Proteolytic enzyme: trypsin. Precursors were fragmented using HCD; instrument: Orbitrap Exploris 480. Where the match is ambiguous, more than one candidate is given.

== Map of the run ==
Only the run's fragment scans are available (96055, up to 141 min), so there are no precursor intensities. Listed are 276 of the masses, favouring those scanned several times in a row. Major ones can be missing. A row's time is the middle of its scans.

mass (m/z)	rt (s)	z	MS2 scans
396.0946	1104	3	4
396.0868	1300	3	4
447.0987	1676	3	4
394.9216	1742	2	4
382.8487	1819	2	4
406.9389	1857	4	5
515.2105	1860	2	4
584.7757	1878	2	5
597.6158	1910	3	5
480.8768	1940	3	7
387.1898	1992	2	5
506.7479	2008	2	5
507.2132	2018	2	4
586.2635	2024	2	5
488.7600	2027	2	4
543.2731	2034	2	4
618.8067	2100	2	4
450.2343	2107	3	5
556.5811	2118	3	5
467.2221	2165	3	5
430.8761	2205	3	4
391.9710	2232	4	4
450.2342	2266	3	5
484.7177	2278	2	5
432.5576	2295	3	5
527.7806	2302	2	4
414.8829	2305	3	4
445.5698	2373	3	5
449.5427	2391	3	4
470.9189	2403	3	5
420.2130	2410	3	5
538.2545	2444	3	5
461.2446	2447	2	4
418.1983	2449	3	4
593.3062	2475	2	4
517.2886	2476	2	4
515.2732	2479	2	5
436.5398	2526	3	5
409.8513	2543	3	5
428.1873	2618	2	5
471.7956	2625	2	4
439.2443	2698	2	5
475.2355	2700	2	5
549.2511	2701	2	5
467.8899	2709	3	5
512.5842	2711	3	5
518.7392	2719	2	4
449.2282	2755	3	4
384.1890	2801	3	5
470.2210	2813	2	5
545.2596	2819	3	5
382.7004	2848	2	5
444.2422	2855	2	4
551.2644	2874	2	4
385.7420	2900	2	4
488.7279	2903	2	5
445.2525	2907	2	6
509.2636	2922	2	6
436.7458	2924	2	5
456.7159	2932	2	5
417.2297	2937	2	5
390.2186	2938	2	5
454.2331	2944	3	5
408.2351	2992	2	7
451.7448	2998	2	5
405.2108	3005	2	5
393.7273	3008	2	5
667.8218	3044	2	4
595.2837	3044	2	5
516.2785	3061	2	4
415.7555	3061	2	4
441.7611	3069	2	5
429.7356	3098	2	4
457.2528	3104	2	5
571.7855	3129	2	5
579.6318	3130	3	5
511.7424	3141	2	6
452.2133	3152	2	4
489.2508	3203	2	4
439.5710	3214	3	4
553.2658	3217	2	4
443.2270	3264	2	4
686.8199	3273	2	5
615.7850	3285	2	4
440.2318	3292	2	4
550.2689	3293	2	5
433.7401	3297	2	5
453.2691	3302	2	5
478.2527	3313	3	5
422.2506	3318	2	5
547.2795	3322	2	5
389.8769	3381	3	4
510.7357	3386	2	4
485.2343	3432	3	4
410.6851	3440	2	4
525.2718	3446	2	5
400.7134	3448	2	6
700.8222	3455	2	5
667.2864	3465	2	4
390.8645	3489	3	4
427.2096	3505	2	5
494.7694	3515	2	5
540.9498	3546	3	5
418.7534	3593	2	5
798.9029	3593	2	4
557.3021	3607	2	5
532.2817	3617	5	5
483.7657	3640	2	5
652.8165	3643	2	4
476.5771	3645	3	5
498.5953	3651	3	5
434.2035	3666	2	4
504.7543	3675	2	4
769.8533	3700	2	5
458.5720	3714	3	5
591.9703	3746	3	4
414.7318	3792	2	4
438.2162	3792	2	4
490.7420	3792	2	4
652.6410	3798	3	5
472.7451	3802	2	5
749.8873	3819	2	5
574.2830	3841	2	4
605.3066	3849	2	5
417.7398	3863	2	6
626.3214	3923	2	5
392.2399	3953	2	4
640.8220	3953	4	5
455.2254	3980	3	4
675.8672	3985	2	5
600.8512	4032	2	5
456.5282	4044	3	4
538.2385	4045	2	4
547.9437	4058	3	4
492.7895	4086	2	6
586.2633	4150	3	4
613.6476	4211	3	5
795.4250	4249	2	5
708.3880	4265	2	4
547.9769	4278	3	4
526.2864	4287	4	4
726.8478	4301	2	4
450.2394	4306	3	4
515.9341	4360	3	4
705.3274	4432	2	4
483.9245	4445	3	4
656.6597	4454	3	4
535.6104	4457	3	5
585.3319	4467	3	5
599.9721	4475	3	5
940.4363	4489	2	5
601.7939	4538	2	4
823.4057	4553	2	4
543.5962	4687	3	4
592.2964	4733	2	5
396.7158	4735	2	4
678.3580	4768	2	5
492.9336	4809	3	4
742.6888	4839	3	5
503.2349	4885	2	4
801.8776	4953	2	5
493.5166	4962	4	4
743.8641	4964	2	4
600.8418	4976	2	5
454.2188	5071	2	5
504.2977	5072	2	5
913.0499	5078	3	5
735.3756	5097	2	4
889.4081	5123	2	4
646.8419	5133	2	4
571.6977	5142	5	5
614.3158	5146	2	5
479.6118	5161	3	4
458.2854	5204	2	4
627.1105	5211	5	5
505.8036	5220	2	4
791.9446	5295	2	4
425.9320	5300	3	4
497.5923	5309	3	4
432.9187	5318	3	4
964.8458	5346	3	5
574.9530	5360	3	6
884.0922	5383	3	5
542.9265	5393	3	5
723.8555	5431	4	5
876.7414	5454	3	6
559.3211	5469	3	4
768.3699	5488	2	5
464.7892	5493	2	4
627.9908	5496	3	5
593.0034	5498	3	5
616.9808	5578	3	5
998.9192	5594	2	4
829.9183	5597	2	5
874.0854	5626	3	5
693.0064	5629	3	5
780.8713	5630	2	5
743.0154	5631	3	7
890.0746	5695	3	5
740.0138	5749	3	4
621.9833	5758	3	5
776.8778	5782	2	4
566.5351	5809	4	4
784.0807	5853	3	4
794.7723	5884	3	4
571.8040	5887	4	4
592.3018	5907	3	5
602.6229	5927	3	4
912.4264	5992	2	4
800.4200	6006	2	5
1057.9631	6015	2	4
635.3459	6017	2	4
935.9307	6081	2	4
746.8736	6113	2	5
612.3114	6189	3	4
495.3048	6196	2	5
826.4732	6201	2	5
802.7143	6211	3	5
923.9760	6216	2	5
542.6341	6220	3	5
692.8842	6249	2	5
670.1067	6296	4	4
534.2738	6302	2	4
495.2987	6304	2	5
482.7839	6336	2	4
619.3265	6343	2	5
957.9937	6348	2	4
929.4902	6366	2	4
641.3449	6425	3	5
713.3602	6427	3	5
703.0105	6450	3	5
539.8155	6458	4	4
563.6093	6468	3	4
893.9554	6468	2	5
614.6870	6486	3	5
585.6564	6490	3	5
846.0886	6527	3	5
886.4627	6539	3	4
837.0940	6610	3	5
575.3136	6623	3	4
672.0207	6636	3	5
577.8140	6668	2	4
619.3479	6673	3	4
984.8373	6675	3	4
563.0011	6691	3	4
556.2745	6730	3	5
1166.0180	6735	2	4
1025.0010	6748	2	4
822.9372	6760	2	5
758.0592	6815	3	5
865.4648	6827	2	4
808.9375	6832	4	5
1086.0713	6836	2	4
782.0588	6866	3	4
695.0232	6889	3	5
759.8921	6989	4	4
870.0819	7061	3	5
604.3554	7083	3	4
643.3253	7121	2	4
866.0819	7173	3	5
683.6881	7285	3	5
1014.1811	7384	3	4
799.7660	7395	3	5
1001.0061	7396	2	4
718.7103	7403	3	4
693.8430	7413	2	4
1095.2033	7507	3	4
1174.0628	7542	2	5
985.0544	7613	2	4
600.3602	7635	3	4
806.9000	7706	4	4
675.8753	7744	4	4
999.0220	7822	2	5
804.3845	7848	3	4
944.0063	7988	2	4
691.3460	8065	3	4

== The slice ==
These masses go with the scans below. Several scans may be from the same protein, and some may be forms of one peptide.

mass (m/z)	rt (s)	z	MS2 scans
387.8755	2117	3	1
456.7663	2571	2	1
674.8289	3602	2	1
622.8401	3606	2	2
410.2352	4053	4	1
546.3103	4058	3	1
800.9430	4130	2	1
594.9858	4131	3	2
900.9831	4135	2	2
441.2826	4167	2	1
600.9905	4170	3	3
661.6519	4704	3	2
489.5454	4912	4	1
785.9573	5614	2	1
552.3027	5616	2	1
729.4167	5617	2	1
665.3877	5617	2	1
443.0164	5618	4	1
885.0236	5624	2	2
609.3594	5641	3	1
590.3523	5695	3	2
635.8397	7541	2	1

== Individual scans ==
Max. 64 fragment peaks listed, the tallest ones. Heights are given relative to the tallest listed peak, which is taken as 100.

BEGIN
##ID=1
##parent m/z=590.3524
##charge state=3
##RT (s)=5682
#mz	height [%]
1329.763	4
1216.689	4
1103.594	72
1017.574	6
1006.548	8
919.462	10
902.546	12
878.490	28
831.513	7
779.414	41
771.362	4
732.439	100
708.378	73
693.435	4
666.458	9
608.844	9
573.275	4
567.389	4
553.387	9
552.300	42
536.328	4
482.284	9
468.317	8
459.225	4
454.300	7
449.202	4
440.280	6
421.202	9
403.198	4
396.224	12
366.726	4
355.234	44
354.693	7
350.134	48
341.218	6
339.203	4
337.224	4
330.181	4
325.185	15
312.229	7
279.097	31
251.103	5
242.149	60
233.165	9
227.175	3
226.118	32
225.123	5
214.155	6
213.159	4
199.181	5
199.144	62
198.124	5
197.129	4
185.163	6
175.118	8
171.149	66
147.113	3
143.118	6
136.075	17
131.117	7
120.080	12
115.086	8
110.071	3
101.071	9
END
Ions assigned: y1 +R (175.118); y4 +HVA (482.284); y6 +PE (708.378); y6++ (354.693); y7 +A (779.414); y8 +V (878.490); y9 +Q (1006.548); y10 +P (1103.594); y10++ (552.300); y11 +L (1216.689); y11++ (608.844); y12 +L (1329.763); b2 +VV (199.144); b3 +I (312.229); b6 +QLL (666.458); a2 (171.149); VI-CO internal (185.163); PQ-CO internal (198.124); LL-CO internal (199.181); VI internal (213.159); IQ-CO internal (214.155); PQ internal (226.118); LL internal (227.175); IQ internal (242.149); PQV internal (325.185); LPQ internal (339.203); VIQ internal (341.218); IQL internal (355.234); PQVA internal (396.224); VIQL internal (454.300); IQLL internal (468.317); immonium Q (101.071); immonium H (110.071)
Proposed sequence: VVIQLLPQVAPEHVAR
Reliability: very high, 99%

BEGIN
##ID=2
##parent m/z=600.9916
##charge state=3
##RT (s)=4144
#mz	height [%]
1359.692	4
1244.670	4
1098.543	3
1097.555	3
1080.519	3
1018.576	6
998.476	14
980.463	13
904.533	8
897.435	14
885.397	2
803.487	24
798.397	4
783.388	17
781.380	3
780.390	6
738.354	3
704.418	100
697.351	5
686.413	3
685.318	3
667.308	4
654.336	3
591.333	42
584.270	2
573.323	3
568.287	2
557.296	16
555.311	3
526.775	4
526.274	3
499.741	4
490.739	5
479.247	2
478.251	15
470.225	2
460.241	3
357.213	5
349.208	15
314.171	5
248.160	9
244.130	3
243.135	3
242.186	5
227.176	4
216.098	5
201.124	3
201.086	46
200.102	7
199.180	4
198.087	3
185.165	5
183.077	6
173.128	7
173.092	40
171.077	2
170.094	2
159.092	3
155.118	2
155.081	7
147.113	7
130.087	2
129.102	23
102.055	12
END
Ions assigned: y1 +K (147.113); y2 +T (248.160); y3 +T (349.208); y4 +E (478.251); y5 +L (591.333); y6 +I (704.418); y7 +V (803.487); y8 +T (904.533); y9 +N (1018.576); y11 +PE (1244.670); y12 +D (1359.692); b2 +AE (201.086); b3 +I (314.171); b5 +KD (557.296); b7 +PE (783.388); b8 +N (897.435); b9 +T (998.476); b9++ (499.741); b10 +V (1097.555); y1-H2O (129.102); y1-NH3 (130.087); y4-H2O (460.241); y5-H2O (573.323); y6-H2O (686.413); b2-H2O (183.077); b9-H2O (980.463); b9-H2O++ (490.739); b10-NH3 (1080.519); a2 (173.092); TV-CO internal (173.128); NT-H2O internal (198.087); IL-CO internal (199.180); TV internal (201.124); NT internal (216.098); IL internal (227.176); IK internal (242.186); EI internal (243.135); KD internal (244.130); IKD internal (357.213); KDPE internal (470.225); immonium E (102.055)
Proposed sequence: AEIKDPENTVILETTK
Reliability: very high, 99%

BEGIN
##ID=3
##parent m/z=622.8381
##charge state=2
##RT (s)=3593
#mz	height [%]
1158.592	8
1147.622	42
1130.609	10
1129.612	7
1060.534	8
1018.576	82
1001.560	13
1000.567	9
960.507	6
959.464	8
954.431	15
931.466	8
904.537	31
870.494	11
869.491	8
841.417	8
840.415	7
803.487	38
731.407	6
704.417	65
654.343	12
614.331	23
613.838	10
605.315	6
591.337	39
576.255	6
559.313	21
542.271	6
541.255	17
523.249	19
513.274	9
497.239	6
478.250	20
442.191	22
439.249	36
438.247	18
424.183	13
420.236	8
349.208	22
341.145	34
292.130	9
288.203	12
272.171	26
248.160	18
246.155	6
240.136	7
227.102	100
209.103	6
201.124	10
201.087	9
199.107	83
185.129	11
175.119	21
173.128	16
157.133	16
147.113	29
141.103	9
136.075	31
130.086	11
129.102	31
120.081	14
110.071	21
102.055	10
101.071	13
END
Compared with scan 2, this peptide measures about 556.29 Da lighter. The peaks in common include that scan's y2, y3, y4, y5, y6, y7, y8 and y9. Moved by the same mass: that scan's b7 to 227.102 (b2 here), b8 to 341.145 (b3 here), b9 to 442.191 (b4 here), b10 to 541.255 (b5 here).
Ions assigned: y1 +K (147.113); y2 +T (248.160); y3 +T (349.208); y4 +E (478.250); y5 +L (591.337); y6 +I (704.417); y7 +V (803.487); y8 +T (904.537); y9 +N (1018.576); y10 +E (1147.622); b2 +PE (227.102); b3 +N (341.145); b4 +T (442.191); b5 +V (541.255); b6 +I (654.343); y1-H2O (129.102); y1-NH3 (130.086); y9-H2O (1000.567); y9-NH3 (1001.560); y10-H2O (1129.612); b4-H2O (424.183); b5-H2O (523.249); a2 (199.107); prec-H2O++ (613.838); prec-NH3++ (614.331); TV-CO internal (173.128); TV internal (201.124); immonium E (102.055)
Proposed sequence: PENTVILETTK
Reliability: very high, 99%

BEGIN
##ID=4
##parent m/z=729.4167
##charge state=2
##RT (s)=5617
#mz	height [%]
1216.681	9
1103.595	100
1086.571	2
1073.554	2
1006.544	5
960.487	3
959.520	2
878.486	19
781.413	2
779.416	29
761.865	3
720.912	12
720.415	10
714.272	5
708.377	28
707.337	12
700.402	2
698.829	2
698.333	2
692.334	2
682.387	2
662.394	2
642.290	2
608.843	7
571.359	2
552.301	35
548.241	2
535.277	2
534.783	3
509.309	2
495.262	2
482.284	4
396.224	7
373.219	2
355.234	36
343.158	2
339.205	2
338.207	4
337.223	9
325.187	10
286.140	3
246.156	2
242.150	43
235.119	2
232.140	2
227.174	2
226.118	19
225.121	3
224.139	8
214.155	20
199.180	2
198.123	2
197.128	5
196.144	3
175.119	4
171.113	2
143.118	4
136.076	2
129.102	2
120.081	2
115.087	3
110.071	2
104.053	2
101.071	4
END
Compared with scan 1, the neutral mass is about 311.22 Da lighter. Recurring here: scan 1's y6, y7, y8, y9, y10, y10++, y11 and y11++. Moved by the same mass: that scan's b6 to 355.234 (b3 here).
Ions assigned: y1 +R (175.119); y2 +A (246.156); y4 +HV (482.284); y6 +PE (708.377); y7 +A (779.416); y8 +V (878.486); y9 +Q (1006.544); y10 +P (1103.595); y10++ (552.301); y11 +L (1216.681); y11++ (608.843); b2 +QL (242.150); b3 +L (355.234); y9-NH3++ (495.262); y10-NH3 (1086.571); b2-H2O (224.139); b2-NH3 (225.121); b3-H2O (337.223); b3-NH3 (338.207); b9-NH3 (959.520); a1 (101.071); a2 (214.155); prec-H2O++ (720.415); VA-CO internal (143.118); VA internal (171.113); PQ-CO internal (198.123); LL-CO internal (199.180); PQ internal (226.118); LL internal (227.174); PQV internal (325.187); LPQ internal (339.205); PQVA internal (396.224); immonium H (110.071); prec-H2O++ iso1 (720.912)
Proposed sequence: QLLPQVAPEHVAR
Reliability: very high, 99%

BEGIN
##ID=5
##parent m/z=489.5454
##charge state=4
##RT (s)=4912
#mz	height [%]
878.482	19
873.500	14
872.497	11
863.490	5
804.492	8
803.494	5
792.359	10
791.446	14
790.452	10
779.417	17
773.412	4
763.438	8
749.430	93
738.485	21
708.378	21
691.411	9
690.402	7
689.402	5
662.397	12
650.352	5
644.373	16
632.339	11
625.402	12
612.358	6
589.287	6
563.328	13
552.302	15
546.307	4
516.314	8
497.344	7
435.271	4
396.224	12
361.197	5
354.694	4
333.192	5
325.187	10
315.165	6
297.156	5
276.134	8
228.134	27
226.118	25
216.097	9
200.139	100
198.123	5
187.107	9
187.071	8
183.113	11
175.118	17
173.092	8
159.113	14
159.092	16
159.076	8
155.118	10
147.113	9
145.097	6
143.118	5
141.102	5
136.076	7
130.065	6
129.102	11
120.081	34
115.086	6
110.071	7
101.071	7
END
Ions assigned: y1 +R (175.118); y6 (708.378); y6++ (354.694); y7 +A (779.417); y8 +V (878.482); y10++ +PQ (552.302); b5 (497.344); b6 +Q (625.402); b7 +L (738.485); immonium Q (101.071); immonium H (110.071)
Proposed sequence: GKVVIQLLPQVAPEHVAR picked at isotope +1
Reliability: high, 90%

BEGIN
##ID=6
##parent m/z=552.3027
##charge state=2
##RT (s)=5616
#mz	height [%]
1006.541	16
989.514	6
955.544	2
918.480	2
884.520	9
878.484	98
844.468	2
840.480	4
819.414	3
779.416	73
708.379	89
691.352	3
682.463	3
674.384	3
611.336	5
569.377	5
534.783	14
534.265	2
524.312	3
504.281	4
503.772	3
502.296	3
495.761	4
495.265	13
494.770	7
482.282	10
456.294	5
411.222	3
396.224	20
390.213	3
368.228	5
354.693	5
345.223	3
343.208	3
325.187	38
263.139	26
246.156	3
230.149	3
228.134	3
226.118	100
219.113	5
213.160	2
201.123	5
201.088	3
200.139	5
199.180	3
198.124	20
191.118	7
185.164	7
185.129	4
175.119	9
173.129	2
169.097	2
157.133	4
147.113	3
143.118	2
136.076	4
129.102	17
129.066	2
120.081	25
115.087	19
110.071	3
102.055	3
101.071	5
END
Against scan 4, the neutral mass is about 354.23 Da lighter. Shared peaks include scan 4's y1, y2, y4, y6, y7, y8 and y9.
Ions assigned: y1 +R (175.119); y2 +A (246.156); y3 +V (345.223); y4 +H (482.282); y6 +PE (708.379); y6++ (354.693); y7 +A (779.416); y7++ (390.213); y8 +V (878.484); y9 +Q (1006.541); y9++ (503.772); b2 +PQ (226.118); b3 +V (325.187); b4 +A (396.224); y6-NH3 (691.352); y9-NH3 (989.514); y9-H2O++ (494.770); y9-NH3++ (495.265); a2 (198.124); a4 (368.228); AP internal (169.097); QV-CO internal (200.139); QV internal (228.134); PEHVA internal (534.265); immonium Q (101.071); immonium E (102.055); immonium H (110.071)
Proposed sequence: PQVAPEHVAR
Reliability: very high, 99%

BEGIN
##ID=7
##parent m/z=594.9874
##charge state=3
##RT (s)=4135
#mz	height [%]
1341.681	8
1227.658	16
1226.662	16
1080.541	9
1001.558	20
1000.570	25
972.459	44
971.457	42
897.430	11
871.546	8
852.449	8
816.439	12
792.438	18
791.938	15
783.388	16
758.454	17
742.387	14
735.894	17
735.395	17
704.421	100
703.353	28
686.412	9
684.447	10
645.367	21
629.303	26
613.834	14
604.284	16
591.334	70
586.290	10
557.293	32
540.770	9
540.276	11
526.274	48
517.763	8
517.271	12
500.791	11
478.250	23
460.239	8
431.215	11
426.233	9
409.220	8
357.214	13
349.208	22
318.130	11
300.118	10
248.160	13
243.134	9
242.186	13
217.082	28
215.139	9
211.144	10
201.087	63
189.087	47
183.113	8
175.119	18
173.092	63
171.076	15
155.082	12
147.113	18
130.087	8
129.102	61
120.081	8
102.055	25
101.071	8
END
Relative to scan 2, the neutral mass is about 18.01 Da lighter. The peaks in common include scan 2's b7, b8, y1, y2, y3, y4, y5 and y6. Moved by the same mass: scan 2's y9 to 1000.570, y11 to 1226.662, y12 to 1341.681.
Ions assigned: y1 +K (147.113); y2 +T (248.160); y3 +T (349.208); y4 +E (478.250); y5 +L (591.334); y6 +I (704.421); y9 +NT[Dehydrated]V (1000.570); y9++ (500.791); y11 +PE (1226.662); y11++ (613.834); y12 +D (1341.681); y13++ +K (735.395); y14++ +I (791.938); b2 +AE (201.087); b5 +IKD (557.293); b7 +PE (783.388); b8 +N (897.430); b10++ +T[Dehydrated]V (540.276); y1-H2O (129.102); y1-NH3 (130.087); y4-H2O (460.239); y6-H2O (686.412); a2 (173.092); T[Dehydrated]V internal (183.113); EI-CO internal (215.139); IK internal (242.186); EI internal (243.134); IKD internal (357.214); immonium E (102.055); y13++ iso1 (735.894); y14++ iso1 (792.438); y11 iso1 (1227.658)
Proposed sequence: AEIKDPENT[Dehydrated]VILETTK
Reliability: high, 90%

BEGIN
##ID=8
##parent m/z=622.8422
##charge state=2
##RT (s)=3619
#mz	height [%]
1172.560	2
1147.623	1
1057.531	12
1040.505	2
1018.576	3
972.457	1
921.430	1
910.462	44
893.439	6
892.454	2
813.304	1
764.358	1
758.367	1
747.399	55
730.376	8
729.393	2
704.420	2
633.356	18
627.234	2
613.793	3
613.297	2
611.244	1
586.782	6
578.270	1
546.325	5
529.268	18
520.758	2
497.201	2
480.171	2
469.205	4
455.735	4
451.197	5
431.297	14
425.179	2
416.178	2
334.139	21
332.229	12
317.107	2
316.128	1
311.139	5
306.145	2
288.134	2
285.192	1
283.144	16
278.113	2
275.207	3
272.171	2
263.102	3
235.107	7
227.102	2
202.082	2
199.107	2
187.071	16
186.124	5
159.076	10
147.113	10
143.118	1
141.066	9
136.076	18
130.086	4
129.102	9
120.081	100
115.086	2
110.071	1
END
Ions assigned: y1 +K (147.113); y6 (704.420); y9 +NTV (1018.576); y10 +E (1147.623); b2 +PE (227.102); y1-H2O (129.102); y1-NH3 (130.086); a2 (199.107)
Proposed sequence: PENTVILETTK
Reliability: very low, 35%

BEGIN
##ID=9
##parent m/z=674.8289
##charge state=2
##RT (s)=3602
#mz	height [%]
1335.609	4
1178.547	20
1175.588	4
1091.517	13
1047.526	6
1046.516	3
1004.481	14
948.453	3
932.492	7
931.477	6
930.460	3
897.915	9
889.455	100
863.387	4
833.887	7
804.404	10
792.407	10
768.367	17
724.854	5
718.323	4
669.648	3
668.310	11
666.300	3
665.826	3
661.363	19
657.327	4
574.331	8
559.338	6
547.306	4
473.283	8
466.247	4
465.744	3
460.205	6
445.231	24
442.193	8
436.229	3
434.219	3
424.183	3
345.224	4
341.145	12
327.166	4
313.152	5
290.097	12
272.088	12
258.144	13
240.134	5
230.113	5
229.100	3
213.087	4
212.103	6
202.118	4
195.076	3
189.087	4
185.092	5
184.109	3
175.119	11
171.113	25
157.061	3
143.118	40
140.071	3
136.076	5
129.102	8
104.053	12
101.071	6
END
Ions assigned: y1 +R (175.119); y3 +AV (345.224); y5 +GA (473.283); y6 +T (574.331); y7 +S (661.363); y8 +M (792.407); y9 +P (889.455); y9++ (445.231); y10 +D (1004.481); y11 +S (1091.517); y12 +S (1178.547); b2 +GI (171.113); b3 +S (258.144); b5 +SD (460.205); y9-H2O++ (436.229); b3-H2O (240.134); b4-H2O (327.166); b5-H2O (442.193); a2 (143.118); prec-H2O++ (665.826); DP-CO internal (185.092); ST internal (189.087); DP internal (213.087); PM internal (229.100); SSD-H2O internal (272.088); SSD internal (290.097); immonium M (104.053)
Proposed sequence: GISSDPMSTGAAVR
Reliability: very high, 99%
Probable co-eluting peptide: QTGAMSIC[Carbamidomethyl]QDKEGALVC[Carbamidomethyl]R (3+), giving b2 (230.113); y3 (434.219); y4 (547.306); y7 (804.404); y8 (932.492); y9 (1047.526); y10 (1175.588); y11 (1335.609)

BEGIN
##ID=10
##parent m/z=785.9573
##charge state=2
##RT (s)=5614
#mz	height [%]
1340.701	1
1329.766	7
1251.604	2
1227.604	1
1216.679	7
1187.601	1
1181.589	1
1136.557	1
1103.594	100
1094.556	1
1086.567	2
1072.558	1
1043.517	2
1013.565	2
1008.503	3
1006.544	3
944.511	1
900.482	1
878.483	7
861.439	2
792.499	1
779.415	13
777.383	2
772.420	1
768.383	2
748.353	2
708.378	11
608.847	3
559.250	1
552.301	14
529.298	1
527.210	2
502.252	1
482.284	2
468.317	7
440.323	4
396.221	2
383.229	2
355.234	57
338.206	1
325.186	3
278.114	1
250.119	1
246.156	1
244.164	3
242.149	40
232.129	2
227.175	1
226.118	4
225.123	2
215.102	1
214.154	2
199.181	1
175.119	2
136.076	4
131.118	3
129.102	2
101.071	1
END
Against scan 4, this peptide measures about 113.08 Da heavier. Recurring here: scan 4's y6, y7, y8, y9, y10, y10++, y11 and y11++. Shifted by that mass: scan 4's b2 to 355.234 (b3 here), b3 to 468.317 (b4 here).
Ions assigned: y1 +R (175.119); y2 +A (246.156); y4 +HV (482.284); y6 +PE (708.378); y7 +A (779.415); y8 +V (878.483); y9 +Q (1006.544); y10 +P (1103.594); y10++ (552.301); y11 +L (1216.679); y11++ (608.847); y12 +L (1329.766); b2 +IQ (242.149); b3 +L (355.234); b4 +L (468.317); b7 +PQV (792.499); y10-NH3 (1086.567); b2-NH3 (225.123); b3-NH3 (338.206); a2 (214.154); a4 (440.323); LL-CO internal (199.181); PQ internal (226.118); LL internal (227.175); PQV internal (325.186); PQVA internal (396.221); immonium Q (101.071)
Proposed sequence: IQLLPQVAPEHVAR
Reliability: very high, 99%

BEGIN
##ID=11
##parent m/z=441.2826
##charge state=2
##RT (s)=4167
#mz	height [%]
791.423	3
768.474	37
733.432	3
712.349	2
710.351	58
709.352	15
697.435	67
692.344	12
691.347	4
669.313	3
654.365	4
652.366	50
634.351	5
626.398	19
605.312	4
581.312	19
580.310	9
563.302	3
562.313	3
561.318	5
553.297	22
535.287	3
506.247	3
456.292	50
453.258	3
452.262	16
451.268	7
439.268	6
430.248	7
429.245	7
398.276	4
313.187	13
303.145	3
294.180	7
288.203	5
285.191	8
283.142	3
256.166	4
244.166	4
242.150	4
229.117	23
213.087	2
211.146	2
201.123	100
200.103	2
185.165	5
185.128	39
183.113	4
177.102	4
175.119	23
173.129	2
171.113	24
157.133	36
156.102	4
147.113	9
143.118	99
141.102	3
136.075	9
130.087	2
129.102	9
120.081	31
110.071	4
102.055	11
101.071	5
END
Ions assigned: y1 +R (175.119); y4 +PLA (456.292); y5++ +I (285.191); y6 +G (626.398); y7 +A (697.435); y8 +A (768.474); b2 +IA (185.128); b3 +A (256.166); b4 +G (313.187); y4-NH3 (439.268); a2 (157.133); AAG internal (200.103); AGI internal (242.150)
Proposed sequence: IAAGIPLAR
Reliability: high, 90%
Alternative assignments: LAAGLPLAR (very low, 5%)
Leucine and isoleucine cannot be told apart here.

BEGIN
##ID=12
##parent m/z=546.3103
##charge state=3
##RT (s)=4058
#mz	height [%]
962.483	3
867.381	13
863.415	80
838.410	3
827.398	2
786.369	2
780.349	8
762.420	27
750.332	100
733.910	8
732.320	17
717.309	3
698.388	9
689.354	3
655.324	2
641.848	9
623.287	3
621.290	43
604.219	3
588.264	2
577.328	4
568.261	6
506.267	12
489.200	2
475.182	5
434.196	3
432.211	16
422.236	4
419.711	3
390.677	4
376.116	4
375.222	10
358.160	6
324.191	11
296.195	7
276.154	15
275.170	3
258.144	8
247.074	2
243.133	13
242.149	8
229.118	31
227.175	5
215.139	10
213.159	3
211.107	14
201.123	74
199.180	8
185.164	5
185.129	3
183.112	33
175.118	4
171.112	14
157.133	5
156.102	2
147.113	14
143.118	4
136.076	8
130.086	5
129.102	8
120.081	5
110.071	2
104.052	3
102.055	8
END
Ions assigned: y1 +K (147.113); y3 +GA (275.170); y4 +F (422.236); y10++ (577.328); y11++ +E (641.848); y12++ +I (698.388); y13++ +A (733.910); y14++ +G (762.420); b2 +LG (171.112); b3 +A (242.149); y1-H2O (129.102); y1-NH3 (130.086); y2-NH3 (201.123); y3-NH3 (258.144); a2 (143.118); immonium E (102.055); immonium H (110.071); immonium F (120.081)
Proposed sequence: LGAIEVRPIHEFGAK
Reliability: very high, 99%

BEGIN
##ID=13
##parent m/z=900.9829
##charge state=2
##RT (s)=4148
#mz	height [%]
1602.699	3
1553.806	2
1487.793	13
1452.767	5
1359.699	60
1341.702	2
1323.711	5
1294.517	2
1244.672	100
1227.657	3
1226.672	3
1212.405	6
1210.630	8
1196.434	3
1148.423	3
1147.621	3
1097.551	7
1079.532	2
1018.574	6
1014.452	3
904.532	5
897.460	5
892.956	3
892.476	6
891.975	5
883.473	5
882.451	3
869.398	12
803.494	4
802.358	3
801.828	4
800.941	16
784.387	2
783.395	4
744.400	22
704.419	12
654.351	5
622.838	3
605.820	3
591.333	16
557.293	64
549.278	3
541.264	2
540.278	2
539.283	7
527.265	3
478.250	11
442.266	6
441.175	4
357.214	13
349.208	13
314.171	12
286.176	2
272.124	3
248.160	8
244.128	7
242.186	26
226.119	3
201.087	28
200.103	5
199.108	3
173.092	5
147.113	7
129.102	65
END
The same neutral mass as scan 2, in a different charge state and at about the same time. Recurring here: that scan's y4, y5, y6, y7, y8, y9, y11 and y12.
Ions assigned: y1 +K (147.113); y2 +T (248.160); y3 +T (349.208); y4 +E (478.250); y5 +L (591.333); y6 +I (704.419); y7 +V (803.494); y8 +T (904.532); y9 +N (1018.574); y10 +E (1147.621); y11 +P (1244.672); y11++ (622.838); y12 +D (1359.699); y13 +K (1487.793); y13++ (744.400); y14++ +I (800.941); b2 +AE (201.087); b3 +I (314.171); b4 +K (442.266); b5 +D (557.293); b6 +P (654.351); b7 +E (783.395); b10 +NTV (1097.551); b10++ (549.278); b11 +I (1210.630); b11++ (605.820); b12 +L (1323.711); b13 +E (1452.767); b14 +T (1553.806); y1-H2O (129.102); y11-H2O (1226.672); y11-NH3 (1227.657); b5-H2O (539.283); b10-H2O (1079.532); a2 (173.092); a3 (286.176); prec-H2O++ (891.975); prec-NH3++ (892.476); IK internal (242.186); KD internal (244.128); IKD internal (357.214); PENTV internal (541.264)
Proposed sequence: AEIKDPENTVILETTK
Reliability: very high, 99%

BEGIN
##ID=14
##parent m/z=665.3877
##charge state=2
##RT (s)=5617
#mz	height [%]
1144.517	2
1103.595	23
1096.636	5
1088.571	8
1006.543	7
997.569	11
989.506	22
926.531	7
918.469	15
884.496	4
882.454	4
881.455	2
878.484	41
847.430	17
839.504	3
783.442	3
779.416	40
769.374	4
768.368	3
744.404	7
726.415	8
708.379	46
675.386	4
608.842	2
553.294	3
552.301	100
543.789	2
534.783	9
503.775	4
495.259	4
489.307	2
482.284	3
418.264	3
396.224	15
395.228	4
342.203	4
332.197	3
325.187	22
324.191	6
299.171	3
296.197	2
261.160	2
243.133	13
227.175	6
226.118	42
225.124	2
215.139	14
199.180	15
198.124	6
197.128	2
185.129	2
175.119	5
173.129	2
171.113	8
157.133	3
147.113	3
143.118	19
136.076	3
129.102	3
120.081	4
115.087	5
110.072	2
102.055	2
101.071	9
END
Against scan 4, the neutral mass is about 128.06 Da lighter. The peaks in common include scan 4's y4, y6, y7, y8, y9, y10, y10++ and y11++. Shifted by that mass: that scan's b3 to 227.175 (b2 here).
Ions assigned: y1 +R (175.119); y4 +HVA (482.284); y6 +PE (708.379); y7 +A (779.416); y8 +V (878.484); y9 +Q (1006.543); y9++ (503.775); y10 +P (1103.595); y10++ (552.301); y11++ +L (608.842); b2 +LL (227.175); y9-NH3++ (495.259); y10-NH3++ (543.789); a2 (199.180); VA-CO internal (143.118); VA internal (171.113); PQ-CO internal (198.124); PQ internal (226.118); QVA internal (299.171); PQV internal (325.187); PQVA internal (396.224); immonium Q (101.071); immonium E (102.055); immonium H (110.072)
Proposed sequence: LLPQVAPEHVAR
Reliability: very high, 99%

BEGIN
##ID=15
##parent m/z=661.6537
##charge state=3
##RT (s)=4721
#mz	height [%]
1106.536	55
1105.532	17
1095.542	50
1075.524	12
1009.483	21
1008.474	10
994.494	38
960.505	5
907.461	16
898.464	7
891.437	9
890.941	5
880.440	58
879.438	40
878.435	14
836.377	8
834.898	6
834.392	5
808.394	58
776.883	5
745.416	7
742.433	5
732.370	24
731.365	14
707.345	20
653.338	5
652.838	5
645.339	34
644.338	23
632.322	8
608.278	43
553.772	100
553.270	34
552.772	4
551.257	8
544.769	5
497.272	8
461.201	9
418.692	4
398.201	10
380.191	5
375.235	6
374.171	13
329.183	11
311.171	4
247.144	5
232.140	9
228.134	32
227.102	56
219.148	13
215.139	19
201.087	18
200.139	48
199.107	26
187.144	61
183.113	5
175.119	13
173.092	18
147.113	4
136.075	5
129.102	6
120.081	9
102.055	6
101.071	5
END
Ions assigned: y1 +R (175.119); y6 (745.416); y13++ (776.883); y14++ +D (834.392); y15++ +L (890.941); b2 +AE (201.087); a2 (173.092); immonium E (102.055); immonium Y (136.075); y14++ iso1 (834.898); y15++ iso1 (891.437)
Proposed sequence: AELDTNSLNYDKDLVDR picked at isotope +2
Reliability: moderate, 65%

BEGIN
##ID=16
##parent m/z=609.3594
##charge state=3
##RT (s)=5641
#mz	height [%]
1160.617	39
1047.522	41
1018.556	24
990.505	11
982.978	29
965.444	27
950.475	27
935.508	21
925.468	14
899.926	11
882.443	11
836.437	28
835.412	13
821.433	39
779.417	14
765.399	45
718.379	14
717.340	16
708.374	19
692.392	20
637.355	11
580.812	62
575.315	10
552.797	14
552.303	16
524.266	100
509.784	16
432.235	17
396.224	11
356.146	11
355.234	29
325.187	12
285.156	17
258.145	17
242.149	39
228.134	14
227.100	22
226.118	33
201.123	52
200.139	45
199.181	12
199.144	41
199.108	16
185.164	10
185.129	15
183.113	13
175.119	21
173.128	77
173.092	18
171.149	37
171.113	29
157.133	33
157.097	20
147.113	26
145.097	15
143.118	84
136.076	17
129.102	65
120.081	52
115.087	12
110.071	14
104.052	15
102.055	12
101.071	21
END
Ions assigned: y1 +R (175.119); y6 (765.399); y7 +A (836.437); y8 +V (935.508); y10 +PQ (1160.617); y10++ (580.812); y11++ +L (637.355); b2 +VV (199.144); a2 (171.149); immonium Q (101.071); immonium E (102.055); immonium H (110.071)
Proposed sequence: VVIQLLPQVAPEH[Carbamidomethyl]VAR
Reliability: low, 40%

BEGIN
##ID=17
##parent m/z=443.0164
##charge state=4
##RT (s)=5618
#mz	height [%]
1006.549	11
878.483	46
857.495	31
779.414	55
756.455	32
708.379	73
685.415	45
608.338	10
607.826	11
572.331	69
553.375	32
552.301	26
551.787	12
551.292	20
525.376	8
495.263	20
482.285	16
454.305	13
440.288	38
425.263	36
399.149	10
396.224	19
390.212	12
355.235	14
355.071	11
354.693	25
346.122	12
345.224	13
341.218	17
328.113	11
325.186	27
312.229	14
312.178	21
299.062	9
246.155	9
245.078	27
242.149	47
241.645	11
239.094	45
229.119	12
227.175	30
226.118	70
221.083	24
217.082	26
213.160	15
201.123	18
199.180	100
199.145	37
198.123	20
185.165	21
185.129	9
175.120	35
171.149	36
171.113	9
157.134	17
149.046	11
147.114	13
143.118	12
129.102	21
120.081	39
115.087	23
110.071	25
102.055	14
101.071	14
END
The same neutral mass as scan 1, at another charge. Shared peaks include that scan's y1, y4, y6, y6++, y7, y8, y9 and y10++.
Ions assigned: y1 +R (175.120); y2 +A (246.155); y3 +V (345.224); y4 +H (482.285); y4++ (241.645); y6 +PE (708.379); y6++ (354.693); y7 +A (779.414); y7++ (390.212); y8 +V (878.483); y9 +Q (1006.549); y10++ +P (552.301); b2 +VV (199.145); b3 +I (312.229); b4 +Q (440.288); b5 +L (553.375); y9-NH3++ (495.263); a2 (171.149); a5 (525.376); PQV internal (325.186); VIQ internal (341.218); IQL internal (355.235); PQVA internal (396.224); VIQL internal (454.305); immonium Q (101.071); immonium E (102.055); immonium H (110.071)
Proposed sequence: VVIQLLPQVAPEHVAR
Reliability: very high, 99%
Probable co-eluting peptide: LLDETALFLHR (3+), giving b2 (227.175); y2 (312.178); y3 (425.263); y4 (572.331); y5 (685.415); y6 (756.455); y7 (857.495)

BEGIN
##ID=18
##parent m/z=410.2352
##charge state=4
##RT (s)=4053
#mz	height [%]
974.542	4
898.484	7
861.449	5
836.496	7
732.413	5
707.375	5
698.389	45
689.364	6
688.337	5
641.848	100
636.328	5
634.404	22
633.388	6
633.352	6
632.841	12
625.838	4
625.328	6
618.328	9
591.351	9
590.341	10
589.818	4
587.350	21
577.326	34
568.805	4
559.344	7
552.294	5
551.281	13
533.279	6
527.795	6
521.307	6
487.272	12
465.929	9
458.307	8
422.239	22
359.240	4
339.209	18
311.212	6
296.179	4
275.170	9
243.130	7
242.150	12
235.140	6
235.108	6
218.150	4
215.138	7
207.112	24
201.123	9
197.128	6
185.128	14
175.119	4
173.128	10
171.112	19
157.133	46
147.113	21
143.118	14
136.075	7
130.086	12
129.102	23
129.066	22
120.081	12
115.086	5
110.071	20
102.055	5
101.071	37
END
Ions assigned: y1 +K (147.113); y2 +A (218.150); y3 +G (275.170); y4 +F (422.239); y5 +E (551.281); y6 +H (688.337); y8 +PI (898.484); y9++ +R (527.795); y10++ +V (577.326); y11++ +E (641.848); y12++ +I (698.389); y12+++ (465.929); b2 +LG (171.112); b3 +A (242.150); b8 (836.496); y1-H2O (129.102); y1-NH3 (130.086); y2-NH3 (201.123); y11-H2O++ (632.841); a2 (143.118); GA-CO internal (101.071); GA internal (129.066); AI-CO internal (157.133); AI internal (185.128); immonium E (102.055); immonium H (110.071); immonium F (120.081)
Proposed sequence: LGAIEVRPIHEFGAK picked at isotope +1
Reliability: very high, 99%

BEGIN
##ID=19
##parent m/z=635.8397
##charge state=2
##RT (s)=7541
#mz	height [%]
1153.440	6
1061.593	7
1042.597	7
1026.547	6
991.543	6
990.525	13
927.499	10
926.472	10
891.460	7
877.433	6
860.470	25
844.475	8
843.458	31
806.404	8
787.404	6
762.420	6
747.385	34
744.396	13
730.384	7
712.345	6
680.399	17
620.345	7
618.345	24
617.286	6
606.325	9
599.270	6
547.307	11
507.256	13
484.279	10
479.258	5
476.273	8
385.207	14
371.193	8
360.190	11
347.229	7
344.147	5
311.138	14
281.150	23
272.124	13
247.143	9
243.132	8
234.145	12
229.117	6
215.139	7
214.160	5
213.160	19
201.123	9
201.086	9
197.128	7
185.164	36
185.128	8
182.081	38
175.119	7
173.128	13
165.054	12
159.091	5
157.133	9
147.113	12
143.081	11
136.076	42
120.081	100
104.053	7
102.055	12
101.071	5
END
Ions assigned: none made
Proposed sequence: none found
Some peaks fit a peptide that may have been co-isolated: IVDDLSSLTVLEAAELSK (3+), giving y1 (147.113); b2 (213.160); y2 (234.145); y3 (347.229); y4 (476.273); y5 (547.307); y6 (618.345); y7 (747.385); y8 (860.470)

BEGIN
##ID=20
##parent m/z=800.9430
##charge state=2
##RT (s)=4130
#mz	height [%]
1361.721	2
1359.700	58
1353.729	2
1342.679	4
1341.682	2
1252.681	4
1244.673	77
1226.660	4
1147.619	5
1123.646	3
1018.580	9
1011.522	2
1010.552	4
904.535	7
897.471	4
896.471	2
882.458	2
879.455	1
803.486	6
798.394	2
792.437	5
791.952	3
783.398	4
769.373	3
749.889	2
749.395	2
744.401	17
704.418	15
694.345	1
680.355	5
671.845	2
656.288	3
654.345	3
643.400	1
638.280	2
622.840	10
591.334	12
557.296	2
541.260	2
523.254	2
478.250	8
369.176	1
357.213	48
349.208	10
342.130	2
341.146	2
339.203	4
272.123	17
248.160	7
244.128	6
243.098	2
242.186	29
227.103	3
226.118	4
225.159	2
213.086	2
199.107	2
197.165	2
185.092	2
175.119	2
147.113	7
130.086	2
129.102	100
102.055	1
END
Relative to scan 13, this peptide measures about 200.08 Da lighter. Recurring here: scan 13's y7, y8, y9, y10, y11, y11++, y12 and y13++. Moved by the same mass: that scan's b4 to 242.186 (b2 here), b5 to 357.213 (b3 here), b10 to 897.471 (b8 here), b11 to 1010.552 (b9 here), b13 to 1252.681 (b11 here).
Ions assigned: y1 +K (147.113); y2 +T (248.160); y3 +T (349.208); y4 +E (478.250); y5 +L (591.334); y6 +I (704.418); y7 +V (803.486); y8 +T (904.535); y9 +N (1018.580); y10 +E (1147.619); y11 +P (1244.673); y11++ (622.840); y12 +D (1359.700); y12++ (680.355); y13++ +K (744.401); b2 +IK (242.186); b3 +D (357.213); b7 (798.394); b8 +V (897.471); b9 +I (1010.552); b11 +LE (1252.681); b12 +T (1353.729); y1-H2O (129.102); y1-NH3 (130.086); y11-H2O (1226.660); y12-H2O (1341.682); y12-NH3 (1342.679); y12-NH3++ (671.845); b2-NH3 (225.159); b3-H2O (339.203); b8-H2O (879.455); prec-NH3++ (792.437); DP-CO internal (185.092); PE-CO internal (199.107); DP internal (213.086); PE internal (227.103); KD internal (244.128); PEN internal (341.146); DPE internal (342.130); PENTV internal (541.260); PENTVI internal (654.345); immonium E (102.055)
Proposed sequence: IKDPENTVILETTK
Reliability: very high, 99%

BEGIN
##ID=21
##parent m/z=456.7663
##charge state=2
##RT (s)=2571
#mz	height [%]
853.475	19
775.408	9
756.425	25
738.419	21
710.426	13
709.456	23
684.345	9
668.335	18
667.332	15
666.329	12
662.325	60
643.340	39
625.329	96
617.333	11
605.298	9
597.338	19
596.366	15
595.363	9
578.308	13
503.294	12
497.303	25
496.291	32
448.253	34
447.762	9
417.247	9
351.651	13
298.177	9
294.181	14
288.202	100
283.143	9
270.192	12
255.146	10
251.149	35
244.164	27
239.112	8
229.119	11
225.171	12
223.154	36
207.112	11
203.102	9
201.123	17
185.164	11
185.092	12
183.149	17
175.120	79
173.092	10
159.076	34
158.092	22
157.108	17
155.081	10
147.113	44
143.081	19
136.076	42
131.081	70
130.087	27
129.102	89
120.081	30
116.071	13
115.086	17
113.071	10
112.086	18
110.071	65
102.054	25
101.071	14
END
Ions assigned: y1 +R (175.120); y2 +L (288.202); y3 +E (417.247); y5 +PE (643.340); y6 +L (756.425); b2 +RL (270.192); b4 +PE (496.291); b5 +E (625.329); b6 +L (738.419); y1-H2O (157.108); y1-NH3 (158.092); a5 (597.338); prec-H2O++ (447.762); prec-NH3++ (448.253); immonium E (102.054); immonium R-NH3 (112.086)
Proposed sequence: RLPEELR
Reliability: very high, 98%

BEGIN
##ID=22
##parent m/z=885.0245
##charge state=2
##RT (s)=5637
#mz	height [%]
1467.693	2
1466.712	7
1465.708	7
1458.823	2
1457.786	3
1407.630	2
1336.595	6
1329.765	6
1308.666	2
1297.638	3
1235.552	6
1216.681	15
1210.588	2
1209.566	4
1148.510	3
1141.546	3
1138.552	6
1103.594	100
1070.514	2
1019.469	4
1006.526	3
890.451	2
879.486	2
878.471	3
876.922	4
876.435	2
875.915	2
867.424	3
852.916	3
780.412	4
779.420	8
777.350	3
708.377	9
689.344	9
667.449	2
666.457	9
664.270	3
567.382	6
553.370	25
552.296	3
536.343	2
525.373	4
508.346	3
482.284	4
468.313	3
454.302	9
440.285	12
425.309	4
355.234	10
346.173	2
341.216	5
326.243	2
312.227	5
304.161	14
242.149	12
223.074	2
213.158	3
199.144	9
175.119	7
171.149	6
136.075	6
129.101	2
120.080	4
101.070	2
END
Same neutral mass as scan 1, at another charge. Shared peaks include scan 1's y6, y7, y8, y9, y10, y10++, y11 and y12.
Ions assigned: y1 +R (175.119); y4 +HVA (482.284); y6 +PE (708.377); y7 +A (779.420); y8 +V (878.471); y9 +Q (1006.526); y10 +P (1103.594); y10++ (552.296); y11 +L (1216.681); y12 +L (1329.765); b2 +VV (199.144); b3 +I (312.227); b4 +Q (440.285); b5 +L (553.370); b6 +L (666.457); b5-NH3 (536.343); a2 (171.149); a5 (525.373); VI internal (213.158); IQ internal (242.149); VIQ internal (341.216); IQL internal (355.234); VIQL internal (454.302); immonium Q (101.070)
Proposed sequence: VVIQLLPQVAPEHVAR
Reliability: very high, 99%
Probable co-eluting peptide: ISYATSEELLEEAC[Carbamidomethyl]R (2+), giving y5 (664.270); y6 (777.350); y10 (1235.552); y11 (1336.595)

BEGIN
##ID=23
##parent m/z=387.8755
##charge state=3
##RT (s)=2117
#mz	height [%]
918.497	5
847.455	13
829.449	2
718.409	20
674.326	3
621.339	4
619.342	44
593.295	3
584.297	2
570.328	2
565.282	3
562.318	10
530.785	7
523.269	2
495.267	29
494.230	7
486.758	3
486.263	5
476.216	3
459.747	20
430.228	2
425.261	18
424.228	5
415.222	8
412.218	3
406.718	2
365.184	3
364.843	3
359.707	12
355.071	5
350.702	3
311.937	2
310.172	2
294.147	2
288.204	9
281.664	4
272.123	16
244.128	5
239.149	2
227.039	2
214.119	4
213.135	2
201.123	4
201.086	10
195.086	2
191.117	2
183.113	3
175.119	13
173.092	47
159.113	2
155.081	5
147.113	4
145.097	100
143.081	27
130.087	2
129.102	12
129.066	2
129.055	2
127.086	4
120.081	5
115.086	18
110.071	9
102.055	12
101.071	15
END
Ions assigned: y1 +R (175.119); y2 +L (288.204); y3 +H (425.261); y3++ (213.135); y4 +H (562.318); y4++ (281.664); y5 +G (619.342); y5++ (310.172); y6 +V (718.409); y6++ (359.707); y7 +E (847.455); y7++ (424.228); y8 +A (918.497); y8++ (459.747); y9++ +A (495.267); y10++ +A (530.785); b2 +TA (173.092); b3 +A (244.128); y7-H2O (829.449); y7-H2O++ (415.222); y9-H2O++ (486.263); y9-NH3++ (486.758); b2-H2O (155.081); a2 (145.097); AA-CO internal (115.086); AA internal (143.081); GH internal (195.086); AE internal (201.086); AAA internal (214.119); AAE internal (272.123); immonium E (102.055); immonium H (110.071)
Proposed sequence: TAAAEVGHHLR
Reliability: very high, 99%

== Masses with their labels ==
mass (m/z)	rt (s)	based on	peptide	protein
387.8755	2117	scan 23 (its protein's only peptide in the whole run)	TAAAEVGHHLR	RES domain-containing protein (Q1M6U5) (rests on one peptide)
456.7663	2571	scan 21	RLPEELR	NADH dehydrogenase domain-containing protein (Q1MHL5)
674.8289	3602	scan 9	GISSDPMSTGAAVR	NADH dehydrogenase domain-containing protein (Q1MHL5)
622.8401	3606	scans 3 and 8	PENTVILETTK	Peptidyl-prolyl cis-trans isomerase (Q1MGM4)
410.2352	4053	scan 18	LGAIEVRPIHEFGAK picked at isotope +1	Conserved hypothetical DGPF protein (Q1MJ89)
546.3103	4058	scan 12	LGAIEVRPIHEFGAK	Conserved hypothetical DGPF protein (Q1MJ89)
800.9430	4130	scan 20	IKDPENTVILETTK	Peptidyl-prolyl cis-trans isomerase (Q1MGM4)
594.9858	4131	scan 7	AEIKDPENT[Dehydrated]VILETTK	Peptidyl-prolyl cis-trans isomerase (Q1MGM4)
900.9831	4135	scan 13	AEIKDPENTVILETTK	Peptidyl-prolyl cis-trans isomerase (Q1MGM4)
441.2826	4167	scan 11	IAAGIPLAR	Conserved hypothetical DGPF protein (Q1MJ89)
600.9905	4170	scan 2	AEIKDPENTVILETTK	Peptidyl-prolyl cis-trans isomerase (Q1MGM4)
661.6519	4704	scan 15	AELDTNSLNYDKDLVDR picked at isotope +2 (uncertain)	Conserved hypothetical DGPF protein (Q1MJ89), if the peptide is right
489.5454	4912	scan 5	GKVVIQLLPQVAPEHVAR picked at isotope +1	Peptidyl-prolyl cis-trans isomerase (Q1MGM4)
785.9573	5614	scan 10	IQLLPQVAPEHVAR	Peptidyl-prolyl cis-trans isomerase (Q1MGM4)
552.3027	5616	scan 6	PQVAPEHVAR	Peptidyl-prolyl cis-trans isomerase (Q1MGM4)
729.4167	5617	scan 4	QLLPQVAPEHVAR	Peptidyl-prolyl cis-trans isomerase (Q1MGM4)
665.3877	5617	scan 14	LLPQVAPEHVAR	Peptidyl-prolyl cis-trans isomerase (Q1MGM4)
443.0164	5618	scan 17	VVIQLLPQVAPEHVAR	Peptidyl-prolyl cis-trans isomerase (Q1MGM4)
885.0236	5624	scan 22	VVIQLLPQVAPEHVAR	Peptidyl-prolyl cis-trans isomerase (Q1MGM4)
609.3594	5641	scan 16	VVIQLLPQVAPEH[Carbamidomethyl]VAR (only a guess)	Peptidyl-prolyl cis-trans isomerase (Q1MGM4), if the peptide is right
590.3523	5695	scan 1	VVIQLLPQVAPEHVAR	Peptidyl-prolyl cis-trans isomerase (Q1MGM4)
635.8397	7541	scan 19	unknown	-

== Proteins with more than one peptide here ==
- Scans 1, 2, 3, 4, 5, 6, 7, 10, 13, 14, 17, 20 and 22: 9 peptides of Peptidyl-prolyl cis-trans isomerase (RL2405, Q1MGM4, Rhizobium johnstonii). These scans cover residues 2-35 of its 169 residues. Scans 8 and 16 may belong here too.
- Scans 9 and 21: 2 peptides of NADH dehydrogenase domain-containing protein (RL2056, Q1MHL5, Rhizobium johnstonii). These scans cover residues 83-89 and 96-109 of its 128 residues.
- Scans 11, 12 and 18: 2 peptides of Conserved hypothetical DGPF protein (RL1476, Q1MJ89, Rhizobium johnstonii). These scans cover residues 95-118 of its 118 residues. Scan 15 may belong here too.